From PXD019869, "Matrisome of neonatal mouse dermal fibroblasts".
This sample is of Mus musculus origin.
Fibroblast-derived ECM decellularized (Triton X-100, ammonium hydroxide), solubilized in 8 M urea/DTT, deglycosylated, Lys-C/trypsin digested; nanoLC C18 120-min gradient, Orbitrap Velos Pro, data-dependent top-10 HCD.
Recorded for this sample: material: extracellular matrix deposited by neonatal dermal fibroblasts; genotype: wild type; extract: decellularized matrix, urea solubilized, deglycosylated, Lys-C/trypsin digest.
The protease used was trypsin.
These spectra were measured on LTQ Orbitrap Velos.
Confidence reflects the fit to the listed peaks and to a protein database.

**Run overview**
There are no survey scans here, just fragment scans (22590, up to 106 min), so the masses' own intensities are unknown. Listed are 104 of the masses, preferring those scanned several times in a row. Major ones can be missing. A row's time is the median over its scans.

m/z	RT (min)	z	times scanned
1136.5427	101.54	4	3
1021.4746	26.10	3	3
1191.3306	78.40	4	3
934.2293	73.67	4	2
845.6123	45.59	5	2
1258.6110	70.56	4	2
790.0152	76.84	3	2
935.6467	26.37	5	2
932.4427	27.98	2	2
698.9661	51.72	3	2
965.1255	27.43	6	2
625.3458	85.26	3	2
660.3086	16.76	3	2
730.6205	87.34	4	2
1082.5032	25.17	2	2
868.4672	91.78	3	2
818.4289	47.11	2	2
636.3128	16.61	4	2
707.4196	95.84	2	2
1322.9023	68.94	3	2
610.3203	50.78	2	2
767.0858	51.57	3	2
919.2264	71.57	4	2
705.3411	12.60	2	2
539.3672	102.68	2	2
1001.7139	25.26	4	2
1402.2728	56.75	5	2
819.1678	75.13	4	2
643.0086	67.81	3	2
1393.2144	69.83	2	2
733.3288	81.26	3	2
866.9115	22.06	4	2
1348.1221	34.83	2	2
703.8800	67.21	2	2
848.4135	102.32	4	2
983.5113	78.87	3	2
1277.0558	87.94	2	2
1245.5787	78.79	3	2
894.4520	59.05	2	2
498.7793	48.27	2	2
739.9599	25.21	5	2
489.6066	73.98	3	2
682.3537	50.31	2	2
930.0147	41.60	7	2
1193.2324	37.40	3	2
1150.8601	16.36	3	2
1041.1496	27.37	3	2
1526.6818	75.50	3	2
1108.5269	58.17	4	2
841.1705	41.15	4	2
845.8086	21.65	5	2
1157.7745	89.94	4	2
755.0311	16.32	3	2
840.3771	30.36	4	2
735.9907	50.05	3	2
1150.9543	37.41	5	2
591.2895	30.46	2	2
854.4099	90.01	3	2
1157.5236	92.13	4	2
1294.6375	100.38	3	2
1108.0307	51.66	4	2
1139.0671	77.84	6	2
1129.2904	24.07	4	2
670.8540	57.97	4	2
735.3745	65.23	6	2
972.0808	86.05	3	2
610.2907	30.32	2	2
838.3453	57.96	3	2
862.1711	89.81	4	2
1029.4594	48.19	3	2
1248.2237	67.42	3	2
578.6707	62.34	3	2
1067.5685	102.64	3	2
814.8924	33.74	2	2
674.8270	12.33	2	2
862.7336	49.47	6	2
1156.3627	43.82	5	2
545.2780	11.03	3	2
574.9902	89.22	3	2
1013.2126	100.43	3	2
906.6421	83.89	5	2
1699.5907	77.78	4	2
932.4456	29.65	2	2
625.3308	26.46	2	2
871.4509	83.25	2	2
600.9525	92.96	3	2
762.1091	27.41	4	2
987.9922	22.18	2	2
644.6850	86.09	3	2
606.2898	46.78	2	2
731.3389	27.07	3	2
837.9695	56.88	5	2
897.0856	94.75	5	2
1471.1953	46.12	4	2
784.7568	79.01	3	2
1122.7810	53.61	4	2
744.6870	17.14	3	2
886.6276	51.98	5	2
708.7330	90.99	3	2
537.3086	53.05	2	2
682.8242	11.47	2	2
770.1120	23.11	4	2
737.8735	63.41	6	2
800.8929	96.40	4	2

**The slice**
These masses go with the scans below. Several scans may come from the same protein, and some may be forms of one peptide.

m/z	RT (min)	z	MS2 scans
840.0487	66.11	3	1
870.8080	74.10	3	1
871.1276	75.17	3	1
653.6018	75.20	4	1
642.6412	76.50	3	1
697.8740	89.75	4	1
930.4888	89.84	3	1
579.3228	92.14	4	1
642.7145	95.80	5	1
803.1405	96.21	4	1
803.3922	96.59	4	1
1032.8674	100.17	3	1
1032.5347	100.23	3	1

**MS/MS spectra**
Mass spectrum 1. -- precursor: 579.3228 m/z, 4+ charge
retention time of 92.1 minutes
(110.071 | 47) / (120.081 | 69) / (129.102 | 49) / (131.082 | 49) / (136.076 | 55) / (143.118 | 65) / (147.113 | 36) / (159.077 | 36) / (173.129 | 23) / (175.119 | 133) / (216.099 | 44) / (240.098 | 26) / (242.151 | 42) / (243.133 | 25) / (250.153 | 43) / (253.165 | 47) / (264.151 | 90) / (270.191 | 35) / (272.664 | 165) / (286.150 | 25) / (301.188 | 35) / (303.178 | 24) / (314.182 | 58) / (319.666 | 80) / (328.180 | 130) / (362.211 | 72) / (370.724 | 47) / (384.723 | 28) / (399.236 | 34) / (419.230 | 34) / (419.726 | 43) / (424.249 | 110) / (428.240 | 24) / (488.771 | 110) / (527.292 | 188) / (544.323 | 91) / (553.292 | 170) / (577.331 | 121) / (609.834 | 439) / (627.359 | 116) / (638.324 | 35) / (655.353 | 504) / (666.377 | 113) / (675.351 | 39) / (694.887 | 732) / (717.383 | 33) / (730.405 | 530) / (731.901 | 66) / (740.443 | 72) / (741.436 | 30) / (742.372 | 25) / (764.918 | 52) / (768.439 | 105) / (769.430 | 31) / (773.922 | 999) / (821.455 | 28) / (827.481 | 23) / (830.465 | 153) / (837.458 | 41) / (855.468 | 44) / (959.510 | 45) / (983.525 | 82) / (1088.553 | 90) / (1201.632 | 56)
Fragment ions:
120.081 → immonium F
131.082 → internal SA-CO
159.077 → internal SA
175.119 → y1
216.099 → internal SAG
242.151 → internal QL
243.133 → internal IE
253.165 → b2-NH3
264.151 → b4²⁺
270.191 → b2
286.150 → y2-NH3
303.178 → y2
319.666 → b5-NH3²⁺
328.180 → b5²⁺
384.723 → b6²⁺
399.236 → b3
419.230 → b7-H2O²⁺
419.726 → b7-NH3²⁺
424.249 → y6²⁺
428.240 → b7²⁺
488.771 → y7²⁺
527.292 → b4
553.292 → y8²⁺
609.834 → y9²⁺
627.359 → a5
638.324 → b5-NH3
655.353 → b5
666.377 → y10²⁺
694.887 → y11²⁺
717.383 → y5-NH3
730.405 → y12²⁺
740.443 → a6
764.918 → y13-H2O²⁺
768.439 → b6
773.922 → y13²⁺
821.455 → y14-H2O²⁺
827.481 → a7
830.465 → y14²⁺
837.458 → b7-H2O
855.468 → b7
959.510 → y7-NH3
983.525 → b9
1088.553 → y8-NH3
1201.632 → y9-NH3
Putative peptide: IREQQLSAGIIEELRQFQR
Assignment confidence: confident, 99%
From: Sushi repeat-containing protein SRPX2 (Srpx2, Q8R054)

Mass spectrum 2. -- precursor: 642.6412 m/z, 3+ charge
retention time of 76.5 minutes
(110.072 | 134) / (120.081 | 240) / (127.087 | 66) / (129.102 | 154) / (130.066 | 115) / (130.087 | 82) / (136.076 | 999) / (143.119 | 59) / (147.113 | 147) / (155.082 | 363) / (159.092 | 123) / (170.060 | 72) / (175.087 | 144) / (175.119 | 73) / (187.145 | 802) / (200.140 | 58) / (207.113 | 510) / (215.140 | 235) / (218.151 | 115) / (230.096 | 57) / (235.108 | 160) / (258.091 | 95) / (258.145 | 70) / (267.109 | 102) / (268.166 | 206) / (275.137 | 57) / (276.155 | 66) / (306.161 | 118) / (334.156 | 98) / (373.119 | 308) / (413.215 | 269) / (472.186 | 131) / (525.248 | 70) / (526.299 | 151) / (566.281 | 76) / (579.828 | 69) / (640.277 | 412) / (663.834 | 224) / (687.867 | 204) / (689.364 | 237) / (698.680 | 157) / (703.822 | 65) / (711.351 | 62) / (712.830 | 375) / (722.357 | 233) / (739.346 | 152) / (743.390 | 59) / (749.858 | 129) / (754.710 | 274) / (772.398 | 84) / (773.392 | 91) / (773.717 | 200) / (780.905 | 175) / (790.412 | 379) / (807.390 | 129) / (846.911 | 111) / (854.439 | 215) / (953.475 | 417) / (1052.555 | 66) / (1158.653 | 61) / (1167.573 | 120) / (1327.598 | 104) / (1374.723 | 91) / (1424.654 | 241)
Fragment ions:
110.072 → immonium H
127.087 → internal PG-CO
129.102 → y1-H2O
130.087 → y1-NH3
136.076 → immonium Y
147.113 → y1
155.082 → internal PG
207.113 → y3²⁺
230.096 → internal PC(cam)-CO
235.108 → b2
258.091 → internal PC(cam)
258.145 → y2-H2O
267.109 → internal HE
268.166 → internal PGL
276.155 → y2
373.119 → internal PC(cam)D
413.215 → y3
472.186 → internal PC(cam)DV
525.248 → internal PGLPC(cam)
526.299 → y4
640.277 → internal PGLPC(cam)D
689.364 → y5
703.822 → y11-H2O²⁺
712.830 → y11²⁺
772.398 → y6-H2O
790.412 → y6
953.475 → y7
1167.573 → y9
1327.598 → y10
1424.654 → y11
Putative peptide: YAPGLPC(cam)DVYTYLHEK
Assignment confidence: confident, 99%
From: Leucine-rich repeat-containing protein 17 (Lrrc17, Q9CXD9)

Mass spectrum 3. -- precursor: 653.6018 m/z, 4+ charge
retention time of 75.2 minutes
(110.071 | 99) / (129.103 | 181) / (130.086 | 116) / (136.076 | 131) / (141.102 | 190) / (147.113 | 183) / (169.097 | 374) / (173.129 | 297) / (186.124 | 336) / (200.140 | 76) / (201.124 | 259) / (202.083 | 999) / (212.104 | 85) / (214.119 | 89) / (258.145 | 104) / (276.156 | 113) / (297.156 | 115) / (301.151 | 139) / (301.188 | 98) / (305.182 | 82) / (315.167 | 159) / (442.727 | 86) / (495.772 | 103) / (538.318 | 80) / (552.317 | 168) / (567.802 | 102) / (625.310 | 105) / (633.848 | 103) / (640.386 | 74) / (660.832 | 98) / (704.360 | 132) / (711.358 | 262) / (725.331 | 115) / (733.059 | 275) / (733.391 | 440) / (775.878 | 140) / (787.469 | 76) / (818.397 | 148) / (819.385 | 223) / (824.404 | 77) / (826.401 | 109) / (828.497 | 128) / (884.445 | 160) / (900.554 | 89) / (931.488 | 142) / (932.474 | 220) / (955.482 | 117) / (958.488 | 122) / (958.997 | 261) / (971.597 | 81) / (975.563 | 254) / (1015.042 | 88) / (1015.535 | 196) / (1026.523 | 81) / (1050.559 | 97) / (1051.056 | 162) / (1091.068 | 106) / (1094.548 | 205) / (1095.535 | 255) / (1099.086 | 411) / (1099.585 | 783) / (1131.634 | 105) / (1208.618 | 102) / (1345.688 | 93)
Fragment ions:
110.071 → immonium H
129.103 → y1-H2O
130.086 → y1-NH3
136.076 → immonium Y
141.102 → internal PA-CO
147.113 → y1
169.097 → internal PA
173.129 → a2
186.124 → internal NV-CO
201.124 → b2
202.083 → internal SN
214.119 → internal NV
258.145 → y2-H2O
276.156 → y2
297.156 → b3-H2O
301.151 → internal SNV
315.167 → b3
704.360 → y6
733.391 → y19³⁺
819.385 → y7
932.474 → y8
958.997 → y16²⁺
1015.535 → y17²⁺
1051.056 → y18²⁺
1091.068 → y19-NH3²⁺
1095.535 → y9
1099.585 → y19²⁺
1208.618 → y10
1345.688 → y11
Putative peptide: ISNVPAISNKLEHLYLN(deam)NNSIEK
Assignment confidence: fairly confident, 90%
From: Prolargin (Prelp, Q9JK53)

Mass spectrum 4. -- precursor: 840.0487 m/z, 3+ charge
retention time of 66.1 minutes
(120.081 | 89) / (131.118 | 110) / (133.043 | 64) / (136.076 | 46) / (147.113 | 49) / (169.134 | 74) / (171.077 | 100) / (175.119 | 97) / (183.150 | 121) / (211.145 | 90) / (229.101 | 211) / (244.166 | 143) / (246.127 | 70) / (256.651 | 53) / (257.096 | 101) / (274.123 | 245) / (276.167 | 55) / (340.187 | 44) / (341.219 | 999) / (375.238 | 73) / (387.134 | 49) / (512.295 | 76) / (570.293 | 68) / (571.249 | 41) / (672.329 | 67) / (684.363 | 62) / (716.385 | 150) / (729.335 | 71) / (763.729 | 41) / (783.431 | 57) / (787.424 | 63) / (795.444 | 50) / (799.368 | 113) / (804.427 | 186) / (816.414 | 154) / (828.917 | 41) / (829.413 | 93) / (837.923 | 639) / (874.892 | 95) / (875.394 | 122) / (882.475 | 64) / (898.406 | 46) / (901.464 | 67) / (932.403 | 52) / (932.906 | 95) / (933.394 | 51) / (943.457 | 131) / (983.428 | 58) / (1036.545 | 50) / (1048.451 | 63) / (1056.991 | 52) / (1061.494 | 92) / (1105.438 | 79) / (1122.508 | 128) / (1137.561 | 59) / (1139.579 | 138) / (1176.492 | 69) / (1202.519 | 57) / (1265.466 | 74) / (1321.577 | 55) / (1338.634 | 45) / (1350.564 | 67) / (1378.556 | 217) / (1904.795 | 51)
Fragment ions:
133.043 → immonium C(cam)
147.113 → y1
244.166 → y2
246.127 → a2
274.123 → b2
276.167 → y5-H2O²⁺
341.219 → y3
570.293 → y10²⁺
684.363 → y6
783.431 → y7
943.457 → y8
1056.991 → y19²⁺
1122.508 → y20²⁺
1139.579 → y10
1202.519 → y21²⁺
1350.564 → a12
1378.556 → b12
Putative peptide: IC(cam)MEDGRWSGGEPVC(cam)VDIDPPK picked at isotope +1
Assignment confidence: confident, 99%
From: Sushi repeat-containing protein SRPX2 (Srpx2, Q8R054)

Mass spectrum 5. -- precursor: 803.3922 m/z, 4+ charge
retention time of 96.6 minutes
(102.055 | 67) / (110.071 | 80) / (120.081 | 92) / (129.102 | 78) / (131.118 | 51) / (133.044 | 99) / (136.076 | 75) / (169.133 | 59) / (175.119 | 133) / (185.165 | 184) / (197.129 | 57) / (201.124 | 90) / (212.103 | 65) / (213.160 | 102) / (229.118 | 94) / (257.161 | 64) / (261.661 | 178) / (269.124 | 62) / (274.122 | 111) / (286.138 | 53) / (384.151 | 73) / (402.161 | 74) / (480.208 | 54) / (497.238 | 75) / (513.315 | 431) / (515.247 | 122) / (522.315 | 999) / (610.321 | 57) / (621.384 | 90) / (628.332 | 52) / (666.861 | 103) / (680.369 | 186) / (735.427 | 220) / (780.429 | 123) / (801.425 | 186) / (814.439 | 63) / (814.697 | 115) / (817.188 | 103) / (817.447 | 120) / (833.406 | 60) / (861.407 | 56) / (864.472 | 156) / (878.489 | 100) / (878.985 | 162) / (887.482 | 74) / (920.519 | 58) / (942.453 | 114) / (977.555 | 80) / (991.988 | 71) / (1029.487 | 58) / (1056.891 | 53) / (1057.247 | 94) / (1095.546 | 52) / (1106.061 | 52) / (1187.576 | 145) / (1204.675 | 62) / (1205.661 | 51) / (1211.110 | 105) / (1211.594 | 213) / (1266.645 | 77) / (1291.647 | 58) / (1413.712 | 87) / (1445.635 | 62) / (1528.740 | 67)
Fragment ions:
102.055 → immonium E
110.071 → immonium H
120.081 → immonium F
133.044 → immonium C(cam)
169.133 → internal VP-CO
175.119 → y1
185.165 → internal LV-CO
197.129 → internal VP
201.124 → a2
212.103 → internal PN
213.160 → internal LV
229.118 → b2
261.661 → y4²⁺
274.122 → internal IC(cam)
286.138 → b3
402.161 → internal N(deam)GTQ
497.238 → b5-H2O
515.247 → b5
522.315 → y4
610.321 → b6-H2O
621.384 → y5
628.332 → b6
735.427 → y6
833.406 → y14²⁺
864.472 → y7
942.453 → y16²⁺
977.555 → y8
991.988 → y17²⁺
1211.110 → y21²⁺
1266.645 → y11
1413.712 → y12
1528.740 → y13
Putative peptide: IN(deam)GTQIC(cam)PNNLVAFHDFSSDLENVPHLR picked at isotope +2
Assignment confidence: fairly confident, 90%
From: Prolargin (Prelp, Q9JK53)

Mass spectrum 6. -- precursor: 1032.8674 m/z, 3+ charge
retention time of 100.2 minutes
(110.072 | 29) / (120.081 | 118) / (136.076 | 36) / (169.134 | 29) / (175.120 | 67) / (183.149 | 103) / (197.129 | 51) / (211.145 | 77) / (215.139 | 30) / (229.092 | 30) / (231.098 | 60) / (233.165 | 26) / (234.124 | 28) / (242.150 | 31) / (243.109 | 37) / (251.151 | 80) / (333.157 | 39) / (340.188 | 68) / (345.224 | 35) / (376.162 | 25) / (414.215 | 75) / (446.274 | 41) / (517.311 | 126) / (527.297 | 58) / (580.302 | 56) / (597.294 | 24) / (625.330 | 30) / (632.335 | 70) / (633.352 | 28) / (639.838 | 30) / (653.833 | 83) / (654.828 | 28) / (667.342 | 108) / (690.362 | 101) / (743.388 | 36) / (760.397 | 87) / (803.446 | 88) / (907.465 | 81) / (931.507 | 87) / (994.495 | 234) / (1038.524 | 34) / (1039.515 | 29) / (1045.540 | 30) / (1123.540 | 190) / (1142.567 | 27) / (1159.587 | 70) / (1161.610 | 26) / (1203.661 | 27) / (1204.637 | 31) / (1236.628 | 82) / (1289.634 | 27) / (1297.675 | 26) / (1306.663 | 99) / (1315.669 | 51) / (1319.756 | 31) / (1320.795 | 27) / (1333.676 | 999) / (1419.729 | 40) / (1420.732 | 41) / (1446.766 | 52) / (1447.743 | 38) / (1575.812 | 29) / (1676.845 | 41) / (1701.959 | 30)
Fragment ions:
110.072 → immonium H
120.081 → immonium F
136.076 → immonium Y
175.120 → y1
183.149 → internal LP-CO
197.129 → internal IT-H2O
211.145 → internal LP
215.139 → internal IT
229.092 → internal NN
231.098 → internal TE
242.150 → internal LQ
243.109 → internal QN
251.151 → b2
340.188 → internal ELP
345.224 → y3
376.162 → internal NNF
414.215 → b3
446.274 → y4
517.311 → y5
527.297 → b4
580.302 → b9²⁺
632.335 → y6
653.833 → b10²⁺
667.342 → y12²⁺
690.362 → b5
760.397 → y7
803.446 → b6
907.465 → y8
931.507 → b7
994.495 → y9
1045.540 → b8
1123.540 → y10
1142.567 → b9-NH3
1159.587 → b9
1236.628 → y11
1289.634 → b10-NH3
1306.663 → b10
1315.669 → y12-H2O
1333.676 → y12
1419.729 → b11
1420.732 → b11 isotope
1446.766 → y13
1575.812 → y14
1676.845 → y15
Putative peptide: IHYLYLQNNFITELPLESFQN(deam)ATGLR picked at isotope +1
Assignment confidence: fairly confident, 90%
From: Prolargin (Prelp, Q9JK53)

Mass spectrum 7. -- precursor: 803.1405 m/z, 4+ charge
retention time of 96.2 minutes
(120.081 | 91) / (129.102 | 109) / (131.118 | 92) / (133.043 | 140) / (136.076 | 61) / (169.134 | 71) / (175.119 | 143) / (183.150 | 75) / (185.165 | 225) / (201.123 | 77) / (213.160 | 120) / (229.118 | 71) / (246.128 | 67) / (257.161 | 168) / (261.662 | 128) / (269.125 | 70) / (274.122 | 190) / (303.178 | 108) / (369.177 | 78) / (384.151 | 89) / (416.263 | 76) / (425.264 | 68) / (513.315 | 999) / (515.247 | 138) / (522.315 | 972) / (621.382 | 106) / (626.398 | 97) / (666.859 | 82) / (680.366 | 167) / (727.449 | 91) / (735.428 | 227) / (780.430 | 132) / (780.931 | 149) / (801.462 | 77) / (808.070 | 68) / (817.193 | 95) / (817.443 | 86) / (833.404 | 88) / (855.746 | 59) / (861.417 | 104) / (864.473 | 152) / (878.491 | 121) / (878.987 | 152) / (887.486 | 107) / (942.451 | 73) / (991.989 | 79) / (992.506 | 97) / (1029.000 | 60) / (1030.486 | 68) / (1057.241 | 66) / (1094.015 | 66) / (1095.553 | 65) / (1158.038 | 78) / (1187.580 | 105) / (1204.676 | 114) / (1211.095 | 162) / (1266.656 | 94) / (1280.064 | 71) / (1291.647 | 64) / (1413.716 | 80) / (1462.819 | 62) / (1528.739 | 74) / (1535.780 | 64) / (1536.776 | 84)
Fragment ions:
120.081 → immonium F
133.043 → immonium C(cam)
175.119 → y1
201.123 → a2
229.118 → b2
261.662 → y4²⁺
369.177 → b4-H2O
425.264 → y3
515.247 → b5
522.315 → y4
621.382 → y5
735.428 → y6
833.404 → y14²⁺
864.473 → y7
942.451 → y16²⁺
991.989 → y17²⁺
1211.095 → y21²⁺
1266.656 → y11
1413.716 → y12
1528.739 → y13
Putative peptide: IN(deam)GTQIC(cam)PNNLVAFHDFSSDLENVPHLR picked at isotope +1
Assignment confidence: leaning, 75%
Alternatives: IN(deam)GTQIC(cam)PN(deam)NLVAFHDFSSDLENVPHLR - doubtful, 5%; IN(deam)GTQIC(cam)PNN(deam)LVAFHDFSSDLENVPHLR - doubtful, 5%
From: Prolargin (Prelp, Q9JK53)

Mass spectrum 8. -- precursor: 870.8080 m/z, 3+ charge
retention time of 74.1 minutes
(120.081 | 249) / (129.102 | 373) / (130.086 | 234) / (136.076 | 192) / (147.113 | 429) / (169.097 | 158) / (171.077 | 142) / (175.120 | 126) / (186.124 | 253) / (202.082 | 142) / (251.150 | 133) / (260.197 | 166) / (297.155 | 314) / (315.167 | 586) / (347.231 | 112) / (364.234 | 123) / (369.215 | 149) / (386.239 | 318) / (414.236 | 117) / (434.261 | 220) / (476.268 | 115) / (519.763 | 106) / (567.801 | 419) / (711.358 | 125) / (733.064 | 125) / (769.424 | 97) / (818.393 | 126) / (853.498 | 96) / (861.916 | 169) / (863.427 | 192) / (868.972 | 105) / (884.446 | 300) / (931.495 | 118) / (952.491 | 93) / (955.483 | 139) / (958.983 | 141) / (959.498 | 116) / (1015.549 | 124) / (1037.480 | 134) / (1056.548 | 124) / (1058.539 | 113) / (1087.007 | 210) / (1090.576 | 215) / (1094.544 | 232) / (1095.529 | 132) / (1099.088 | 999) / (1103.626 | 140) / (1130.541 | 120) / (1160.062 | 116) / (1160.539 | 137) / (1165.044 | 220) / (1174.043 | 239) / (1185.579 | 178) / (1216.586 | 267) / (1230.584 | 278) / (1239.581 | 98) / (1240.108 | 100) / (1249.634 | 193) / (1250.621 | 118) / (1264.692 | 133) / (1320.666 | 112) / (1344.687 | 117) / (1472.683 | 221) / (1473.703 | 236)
Against scan 3, this peptide measures about 0.98 Da lighter. Shared peaks include scan 3's b3 and y1. Moved by the same mass, divided by the ion's charge: that scan's y7 to 818.393, y8 to 931.495, y9 to 1094.544, y11 to 1344.687, y19²⁺ to 1099.088.
Fragment ions:
129.102 → y1-H2O
130.086 → y1-NH3
136.076 → immonium Y
147.113 → y1
297.155 → b3-H2O
315.167 → b3
369.215 → internal PAIS
386.239 → a4
414.236 → b4
476.268 → y4
818.393 → y7
931.495 → y8
1090.576 → y19-NH3²⁺
1094.544 → y9
1099.088 → y19²⁺
1344.687 → y11
Putative peptide: ISNVPAISNKLEHLYLNNNSIEK
Assignment confidence: fairly confident, 90%
From: Prolargin (Prelp, Q9JK53)
Probable second peptide in the scan: LQRELEDATETADAMNREVSSLK, charge 3, m/z 869.43; its peaks: y2 260.197, y3 347.231, y4 434.261, b6 769.424, b7 884.446, b8 955.483, b10 1185.579, y12 1320.666, b13 1472.683

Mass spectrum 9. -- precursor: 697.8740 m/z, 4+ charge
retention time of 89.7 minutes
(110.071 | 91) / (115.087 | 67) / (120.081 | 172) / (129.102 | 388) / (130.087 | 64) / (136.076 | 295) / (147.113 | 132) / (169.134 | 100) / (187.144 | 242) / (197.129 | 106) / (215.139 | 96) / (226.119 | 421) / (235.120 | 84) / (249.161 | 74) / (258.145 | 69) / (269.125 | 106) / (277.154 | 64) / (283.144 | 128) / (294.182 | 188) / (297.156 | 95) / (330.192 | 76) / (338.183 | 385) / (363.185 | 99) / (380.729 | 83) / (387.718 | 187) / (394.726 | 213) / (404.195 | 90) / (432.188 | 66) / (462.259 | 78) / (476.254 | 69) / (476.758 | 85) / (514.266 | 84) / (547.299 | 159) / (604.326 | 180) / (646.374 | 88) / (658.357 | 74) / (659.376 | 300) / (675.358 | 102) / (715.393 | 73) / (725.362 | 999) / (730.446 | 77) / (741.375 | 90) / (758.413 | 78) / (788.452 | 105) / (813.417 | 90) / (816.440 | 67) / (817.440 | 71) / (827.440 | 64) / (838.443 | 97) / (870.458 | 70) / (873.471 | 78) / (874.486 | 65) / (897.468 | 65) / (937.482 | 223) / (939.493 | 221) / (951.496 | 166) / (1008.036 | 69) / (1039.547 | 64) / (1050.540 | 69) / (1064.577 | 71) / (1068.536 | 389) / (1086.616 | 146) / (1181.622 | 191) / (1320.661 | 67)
Fragment ions:
110.071 → immonium H
120.081 → immonium F
129.102 → y1-H2O
130.087 → y1-NH3
136.076 → immonium Y
147.113 → y1
169.134 → a2
187.144 → internal TI-CO
197.129 → b2
215.139 → internal TI
226.119 → internal PQ
269.125 → internal PNG
277.154 → y2-NH3
294.182 → y2
297.156 → internal PQA
363.185 → y6²⁺
387.718 → b7²⁺
432.188 → internal PNGY
514.266 → y4
547.299 → internal PQAIH
646.374 → b6
675.358 → internal PQAIHQ
725.362 → y6
813.417 → y14²⁺
838.443 → y7
939.493 → y8
1008.036 → y17²⁺
1068.536 → y9
1181.622 → y10
Putative peptide: VPQAIHQLYLDSNKIETIPNGYFK
Assignment confidence: confident, 99%
From: Prolargin (Prelp, Q9JK53)

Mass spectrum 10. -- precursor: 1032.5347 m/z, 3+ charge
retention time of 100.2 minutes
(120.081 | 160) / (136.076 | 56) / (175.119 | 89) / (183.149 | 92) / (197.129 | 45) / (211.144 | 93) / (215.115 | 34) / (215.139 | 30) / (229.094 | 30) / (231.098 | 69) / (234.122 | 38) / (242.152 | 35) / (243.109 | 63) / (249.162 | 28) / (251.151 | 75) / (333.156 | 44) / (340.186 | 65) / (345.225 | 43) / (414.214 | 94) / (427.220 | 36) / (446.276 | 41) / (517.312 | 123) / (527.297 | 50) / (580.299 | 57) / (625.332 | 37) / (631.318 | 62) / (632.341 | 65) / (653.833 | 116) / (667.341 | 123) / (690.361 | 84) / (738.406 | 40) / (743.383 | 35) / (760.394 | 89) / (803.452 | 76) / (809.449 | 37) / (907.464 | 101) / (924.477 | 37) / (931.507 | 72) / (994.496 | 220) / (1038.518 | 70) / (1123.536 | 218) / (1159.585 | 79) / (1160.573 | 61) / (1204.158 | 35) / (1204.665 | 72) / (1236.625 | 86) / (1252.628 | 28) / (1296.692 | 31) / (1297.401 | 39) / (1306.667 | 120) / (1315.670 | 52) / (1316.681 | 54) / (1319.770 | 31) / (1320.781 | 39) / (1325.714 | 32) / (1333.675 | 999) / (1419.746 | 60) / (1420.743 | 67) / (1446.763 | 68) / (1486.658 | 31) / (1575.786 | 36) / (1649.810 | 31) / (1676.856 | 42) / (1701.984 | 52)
Fragment ions:
120.081 → immonium F
136.076 → immonium Y
175.119 → y1
183.149 → internal LP-CO
197.129 → internal IT-H2O
211.144 → internal LP
215.115 → internal QN-CO
215.139 → internal IT
229.094 → internal NN
231.098 → internal TE
242.152 → internal LQ
243.109 → internal QN
251.151 → b2
340.186 → internal ELP
345.225 → y3
414.214 → b3
427.220 → internal PLES
446.276 → y4
517.312 → y5
527.297 → b4
580.299 → b9²⁺
632.341 → y6
653.833 → b10²⁺
667.341 → y12²⁺
690.361 → b5
760.394 → y7
803.452 → b6
907.464 → y8
931.507 → b7
994.496 → y9
1123.536 → y10
1159.585 → b9
1236.625 → y11
1306.667 → b10
1315.670 → y12-H2O
1316.681 → y12-H2O isotope
1333.675 → y12
1419.746 → b11
1420.743 → b11 isotope
1446.763 → y13
1575.786 → y14
1649.810 → b13
1676.856 → y15
Putative peptide: IHYLYLQNNFITELPLESFQN(deam)ATGLR
Assignment confidence: confident, 98%
From: Prolargin (Prelp, Q9JK53)

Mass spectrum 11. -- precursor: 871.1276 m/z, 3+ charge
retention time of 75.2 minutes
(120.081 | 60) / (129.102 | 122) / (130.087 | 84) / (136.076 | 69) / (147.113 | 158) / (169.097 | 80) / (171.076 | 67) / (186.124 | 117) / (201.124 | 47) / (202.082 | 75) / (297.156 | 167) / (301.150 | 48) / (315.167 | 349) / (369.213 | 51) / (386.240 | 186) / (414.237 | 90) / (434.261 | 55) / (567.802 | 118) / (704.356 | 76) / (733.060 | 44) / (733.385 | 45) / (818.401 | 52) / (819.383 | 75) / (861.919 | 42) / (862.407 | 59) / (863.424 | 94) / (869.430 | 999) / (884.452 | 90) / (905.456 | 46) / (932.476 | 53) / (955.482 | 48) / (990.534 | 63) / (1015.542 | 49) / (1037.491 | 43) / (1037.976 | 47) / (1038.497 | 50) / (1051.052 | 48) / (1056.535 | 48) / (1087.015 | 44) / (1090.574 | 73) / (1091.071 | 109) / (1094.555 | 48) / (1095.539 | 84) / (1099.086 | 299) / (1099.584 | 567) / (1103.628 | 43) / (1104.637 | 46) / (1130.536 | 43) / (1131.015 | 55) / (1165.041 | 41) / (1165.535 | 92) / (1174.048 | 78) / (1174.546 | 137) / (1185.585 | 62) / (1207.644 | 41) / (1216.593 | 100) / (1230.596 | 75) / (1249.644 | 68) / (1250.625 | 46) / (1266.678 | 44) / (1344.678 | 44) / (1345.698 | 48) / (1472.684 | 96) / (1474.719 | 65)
The same neutral mass as scan 3, in a different charge state and at about the same time. The peaks in common include scan 3's y6, y7, y8, y9, y11, y17²⁺, y18²⁺ and y19²⁺.
Fragment ions:
129.102 → y1-H2O
130.087 → y1-NH3
136.076 → immonium Y
147.113 → y1
201.124 → b2
297.156 → b3-H2O
301.150 → internal SNV
315.167 → b3
369.213 → internal PAIS
386.240 → a4
414.237 → b4
704.356 → y6
819.383 → y7
932.476 → y8
1015.542 → y17²⁺
1051.052 → y18²⁺
1090.574 → y19-H2O²⁺
1091.071 → y19-NH3²⁺
1095.539 → y9
1099.584 → y19²⁺
1249.644 → y22²⁺
1345.698 → y11
1474.719 → y12
Putative peptide: ISNVPAISNKLEHLYLN(deam)NNSIEK
Assignment confidence: leaning, 75%
Alternatives: ISNVPAISN(deam)KLEHLYLNNNSIEK - doubtful, 10%; ISNVPAISNKLEHLYLNN(deam)NSIEK - doubtful, 5%
From: Prolargin (Prelp, Q9JK53)

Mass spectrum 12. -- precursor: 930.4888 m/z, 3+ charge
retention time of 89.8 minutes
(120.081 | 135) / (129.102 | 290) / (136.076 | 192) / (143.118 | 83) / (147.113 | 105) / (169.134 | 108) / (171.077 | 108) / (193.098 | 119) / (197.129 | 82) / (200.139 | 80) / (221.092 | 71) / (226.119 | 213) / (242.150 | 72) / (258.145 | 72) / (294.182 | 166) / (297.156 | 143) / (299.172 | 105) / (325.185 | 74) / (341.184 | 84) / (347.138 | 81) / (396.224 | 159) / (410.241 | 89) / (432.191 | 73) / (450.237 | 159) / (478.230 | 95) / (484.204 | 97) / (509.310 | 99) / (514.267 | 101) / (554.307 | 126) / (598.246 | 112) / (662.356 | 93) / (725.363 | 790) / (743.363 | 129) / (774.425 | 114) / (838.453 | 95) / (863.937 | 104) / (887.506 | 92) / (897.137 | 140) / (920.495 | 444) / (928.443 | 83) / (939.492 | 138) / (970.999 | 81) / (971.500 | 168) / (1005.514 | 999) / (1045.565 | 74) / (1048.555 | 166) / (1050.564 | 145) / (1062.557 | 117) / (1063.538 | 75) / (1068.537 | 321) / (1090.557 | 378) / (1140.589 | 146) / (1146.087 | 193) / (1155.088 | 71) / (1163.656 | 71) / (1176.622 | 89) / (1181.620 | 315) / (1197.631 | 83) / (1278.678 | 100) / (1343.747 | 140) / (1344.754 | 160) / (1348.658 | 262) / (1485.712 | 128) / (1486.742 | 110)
Fragment ions:
120.081 → immonium F
129.102 → y1-H2O
136.076 → immonium Y
147.113 → y1
169.134 → a2
197.129 → b2
294.182 → y2
297.156 → internal PQA
325.185 → b3
396.224 → b4
410.241 → internal PQAI
432.191 → internal PNGY
509.310 → b5
514.267 → y4
725.363 → y6
774.425 → b7
838.453 → y7
887.506 → b8
897.137 → y23³⁺
939.492 → y8
1050.564 → b9
1063.538 → y18-NH3²⁺
1068.537 → y9
1140.589 → y19²⁺
1163.656 → b10
1181.620 → y10
1278.678 → b11
Putative peptide: VPQAIHQLYLDSNKIETIPNGYFK picked at isotope +1
Assignment confidence: leaning, 65%
Alternatives: VPQAIHQLYLDSN(deam)KIETIPNGYFK - doubtful, 35%
From: Prolargin (Prelp, Q9JK53)

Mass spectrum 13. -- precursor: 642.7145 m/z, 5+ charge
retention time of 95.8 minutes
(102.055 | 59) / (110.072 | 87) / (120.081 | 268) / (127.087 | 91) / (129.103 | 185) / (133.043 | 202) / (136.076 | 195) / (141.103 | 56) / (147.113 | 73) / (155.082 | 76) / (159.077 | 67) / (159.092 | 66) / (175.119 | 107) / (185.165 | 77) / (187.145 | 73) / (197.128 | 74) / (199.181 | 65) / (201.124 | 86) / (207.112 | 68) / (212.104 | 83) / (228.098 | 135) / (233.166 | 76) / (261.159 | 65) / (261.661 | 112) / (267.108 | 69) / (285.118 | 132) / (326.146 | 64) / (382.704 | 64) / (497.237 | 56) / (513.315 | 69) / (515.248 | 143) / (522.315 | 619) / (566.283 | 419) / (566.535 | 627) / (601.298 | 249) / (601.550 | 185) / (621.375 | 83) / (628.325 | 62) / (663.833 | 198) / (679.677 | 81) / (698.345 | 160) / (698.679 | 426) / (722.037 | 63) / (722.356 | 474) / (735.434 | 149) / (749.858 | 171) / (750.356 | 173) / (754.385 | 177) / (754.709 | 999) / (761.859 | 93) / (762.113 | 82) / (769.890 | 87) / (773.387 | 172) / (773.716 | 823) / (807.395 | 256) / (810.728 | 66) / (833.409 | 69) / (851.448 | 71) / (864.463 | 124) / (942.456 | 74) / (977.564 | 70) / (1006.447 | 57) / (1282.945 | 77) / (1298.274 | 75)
Fragment ions:
102.055 → immonium E
110.072 → immonium H
120.081 → immonium F
133.043 → immonium C(cam)
175.119 → y1
201.124 → a2
261.661 → y4²⁺
497.237 → b5-H2O
515.248 → b5
522.315 → y4
621.375 → y5
628.325 → b6
698.345 → y12-H2O²⁺
735.434 → y6
833.409 → y14²⁺
864.463 → y7
942.456 → y16²⁺
977.564 → y8
Putative peptide: IN(deam)GTQIC(cam)PNN(deam)LVAFHDFSSDLENVPHLR
Assignment confidence: tentative, 45%
Alternatives: IN(deam)GTQIC(cam)PN(deam)NLVAFHDFSSDLENVPHLR - doubtful, 35%
From: Prolargin (Prelp, Q9JK53), if the peptide is right

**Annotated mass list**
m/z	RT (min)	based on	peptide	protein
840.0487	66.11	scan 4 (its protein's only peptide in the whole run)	IC(cam)MEDGRWSGGEPVC(cam)VDIDPPK picked at isotope +1	Srpx2 (rests on one peptide)
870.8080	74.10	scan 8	ISNVPAISNKLEHLYLNNNSIEK	Prelp
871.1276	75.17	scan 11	ISNVPAISNKLEHLYLN(deam)NNSIEK (site uncertain)	Prelp
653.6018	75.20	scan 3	ISNVPAISNKLEHLYLN(deam)NNSIEK	Prelp
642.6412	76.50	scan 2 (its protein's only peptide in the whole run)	YAPGLPC(cam)DVYTYLHEK	Lrrc17 (rests on one peptide)
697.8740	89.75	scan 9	VPQAIHQLYLDSNKIETIPNGYFK	Prelp
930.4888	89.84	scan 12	VPQAIHQLYLDSNKIETIPNGYFK picked at isotope +1 (uncertain)	Prelp
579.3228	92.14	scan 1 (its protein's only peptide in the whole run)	IREQQLSAGIIEELRQFQR	Srpx2 (rests on one peptide)
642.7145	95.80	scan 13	IN(deam)GTQIC(cam)PNN(deam)LVAFHDFSSDLENVPHLR (only a guess)	Prelp, if the peptide is right
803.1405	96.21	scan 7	IN(deam)GTQIC(cam)PNNLVAFHDFSSDLENVPHLR picked at isotope +1 (modification uncertain)	Prelp
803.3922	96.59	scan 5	IN(deam)GTQIC(cam)PNNLVAFHDFSSDLENVPHLR picked at isotope +2	Prelp
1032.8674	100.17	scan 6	IHYLYLQNNFITELPLESFQN(deam)ATGLR picked at isotope +1	Prelp
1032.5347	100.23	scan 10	IHYLYLQNNFITELPLESFQN(deam)ATGLR	Prelp

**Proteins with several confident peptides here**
- Scans 1 and 4: 2 peptides of Sushi repeat-containing protein SRPX2 (Srpx2, Q8R054). These scans cover residues 165-186 and 395-413 of its 468 residues.
- Scans 3, 5, 6, 7, 8, 9, 10, 11 and 12: 4 peptides of Prolargin (Prelp, Q9JK53). These scans cover residues 100-125, 236-259 and 299-349 of its 378 residues. Scan 13 may belong here too.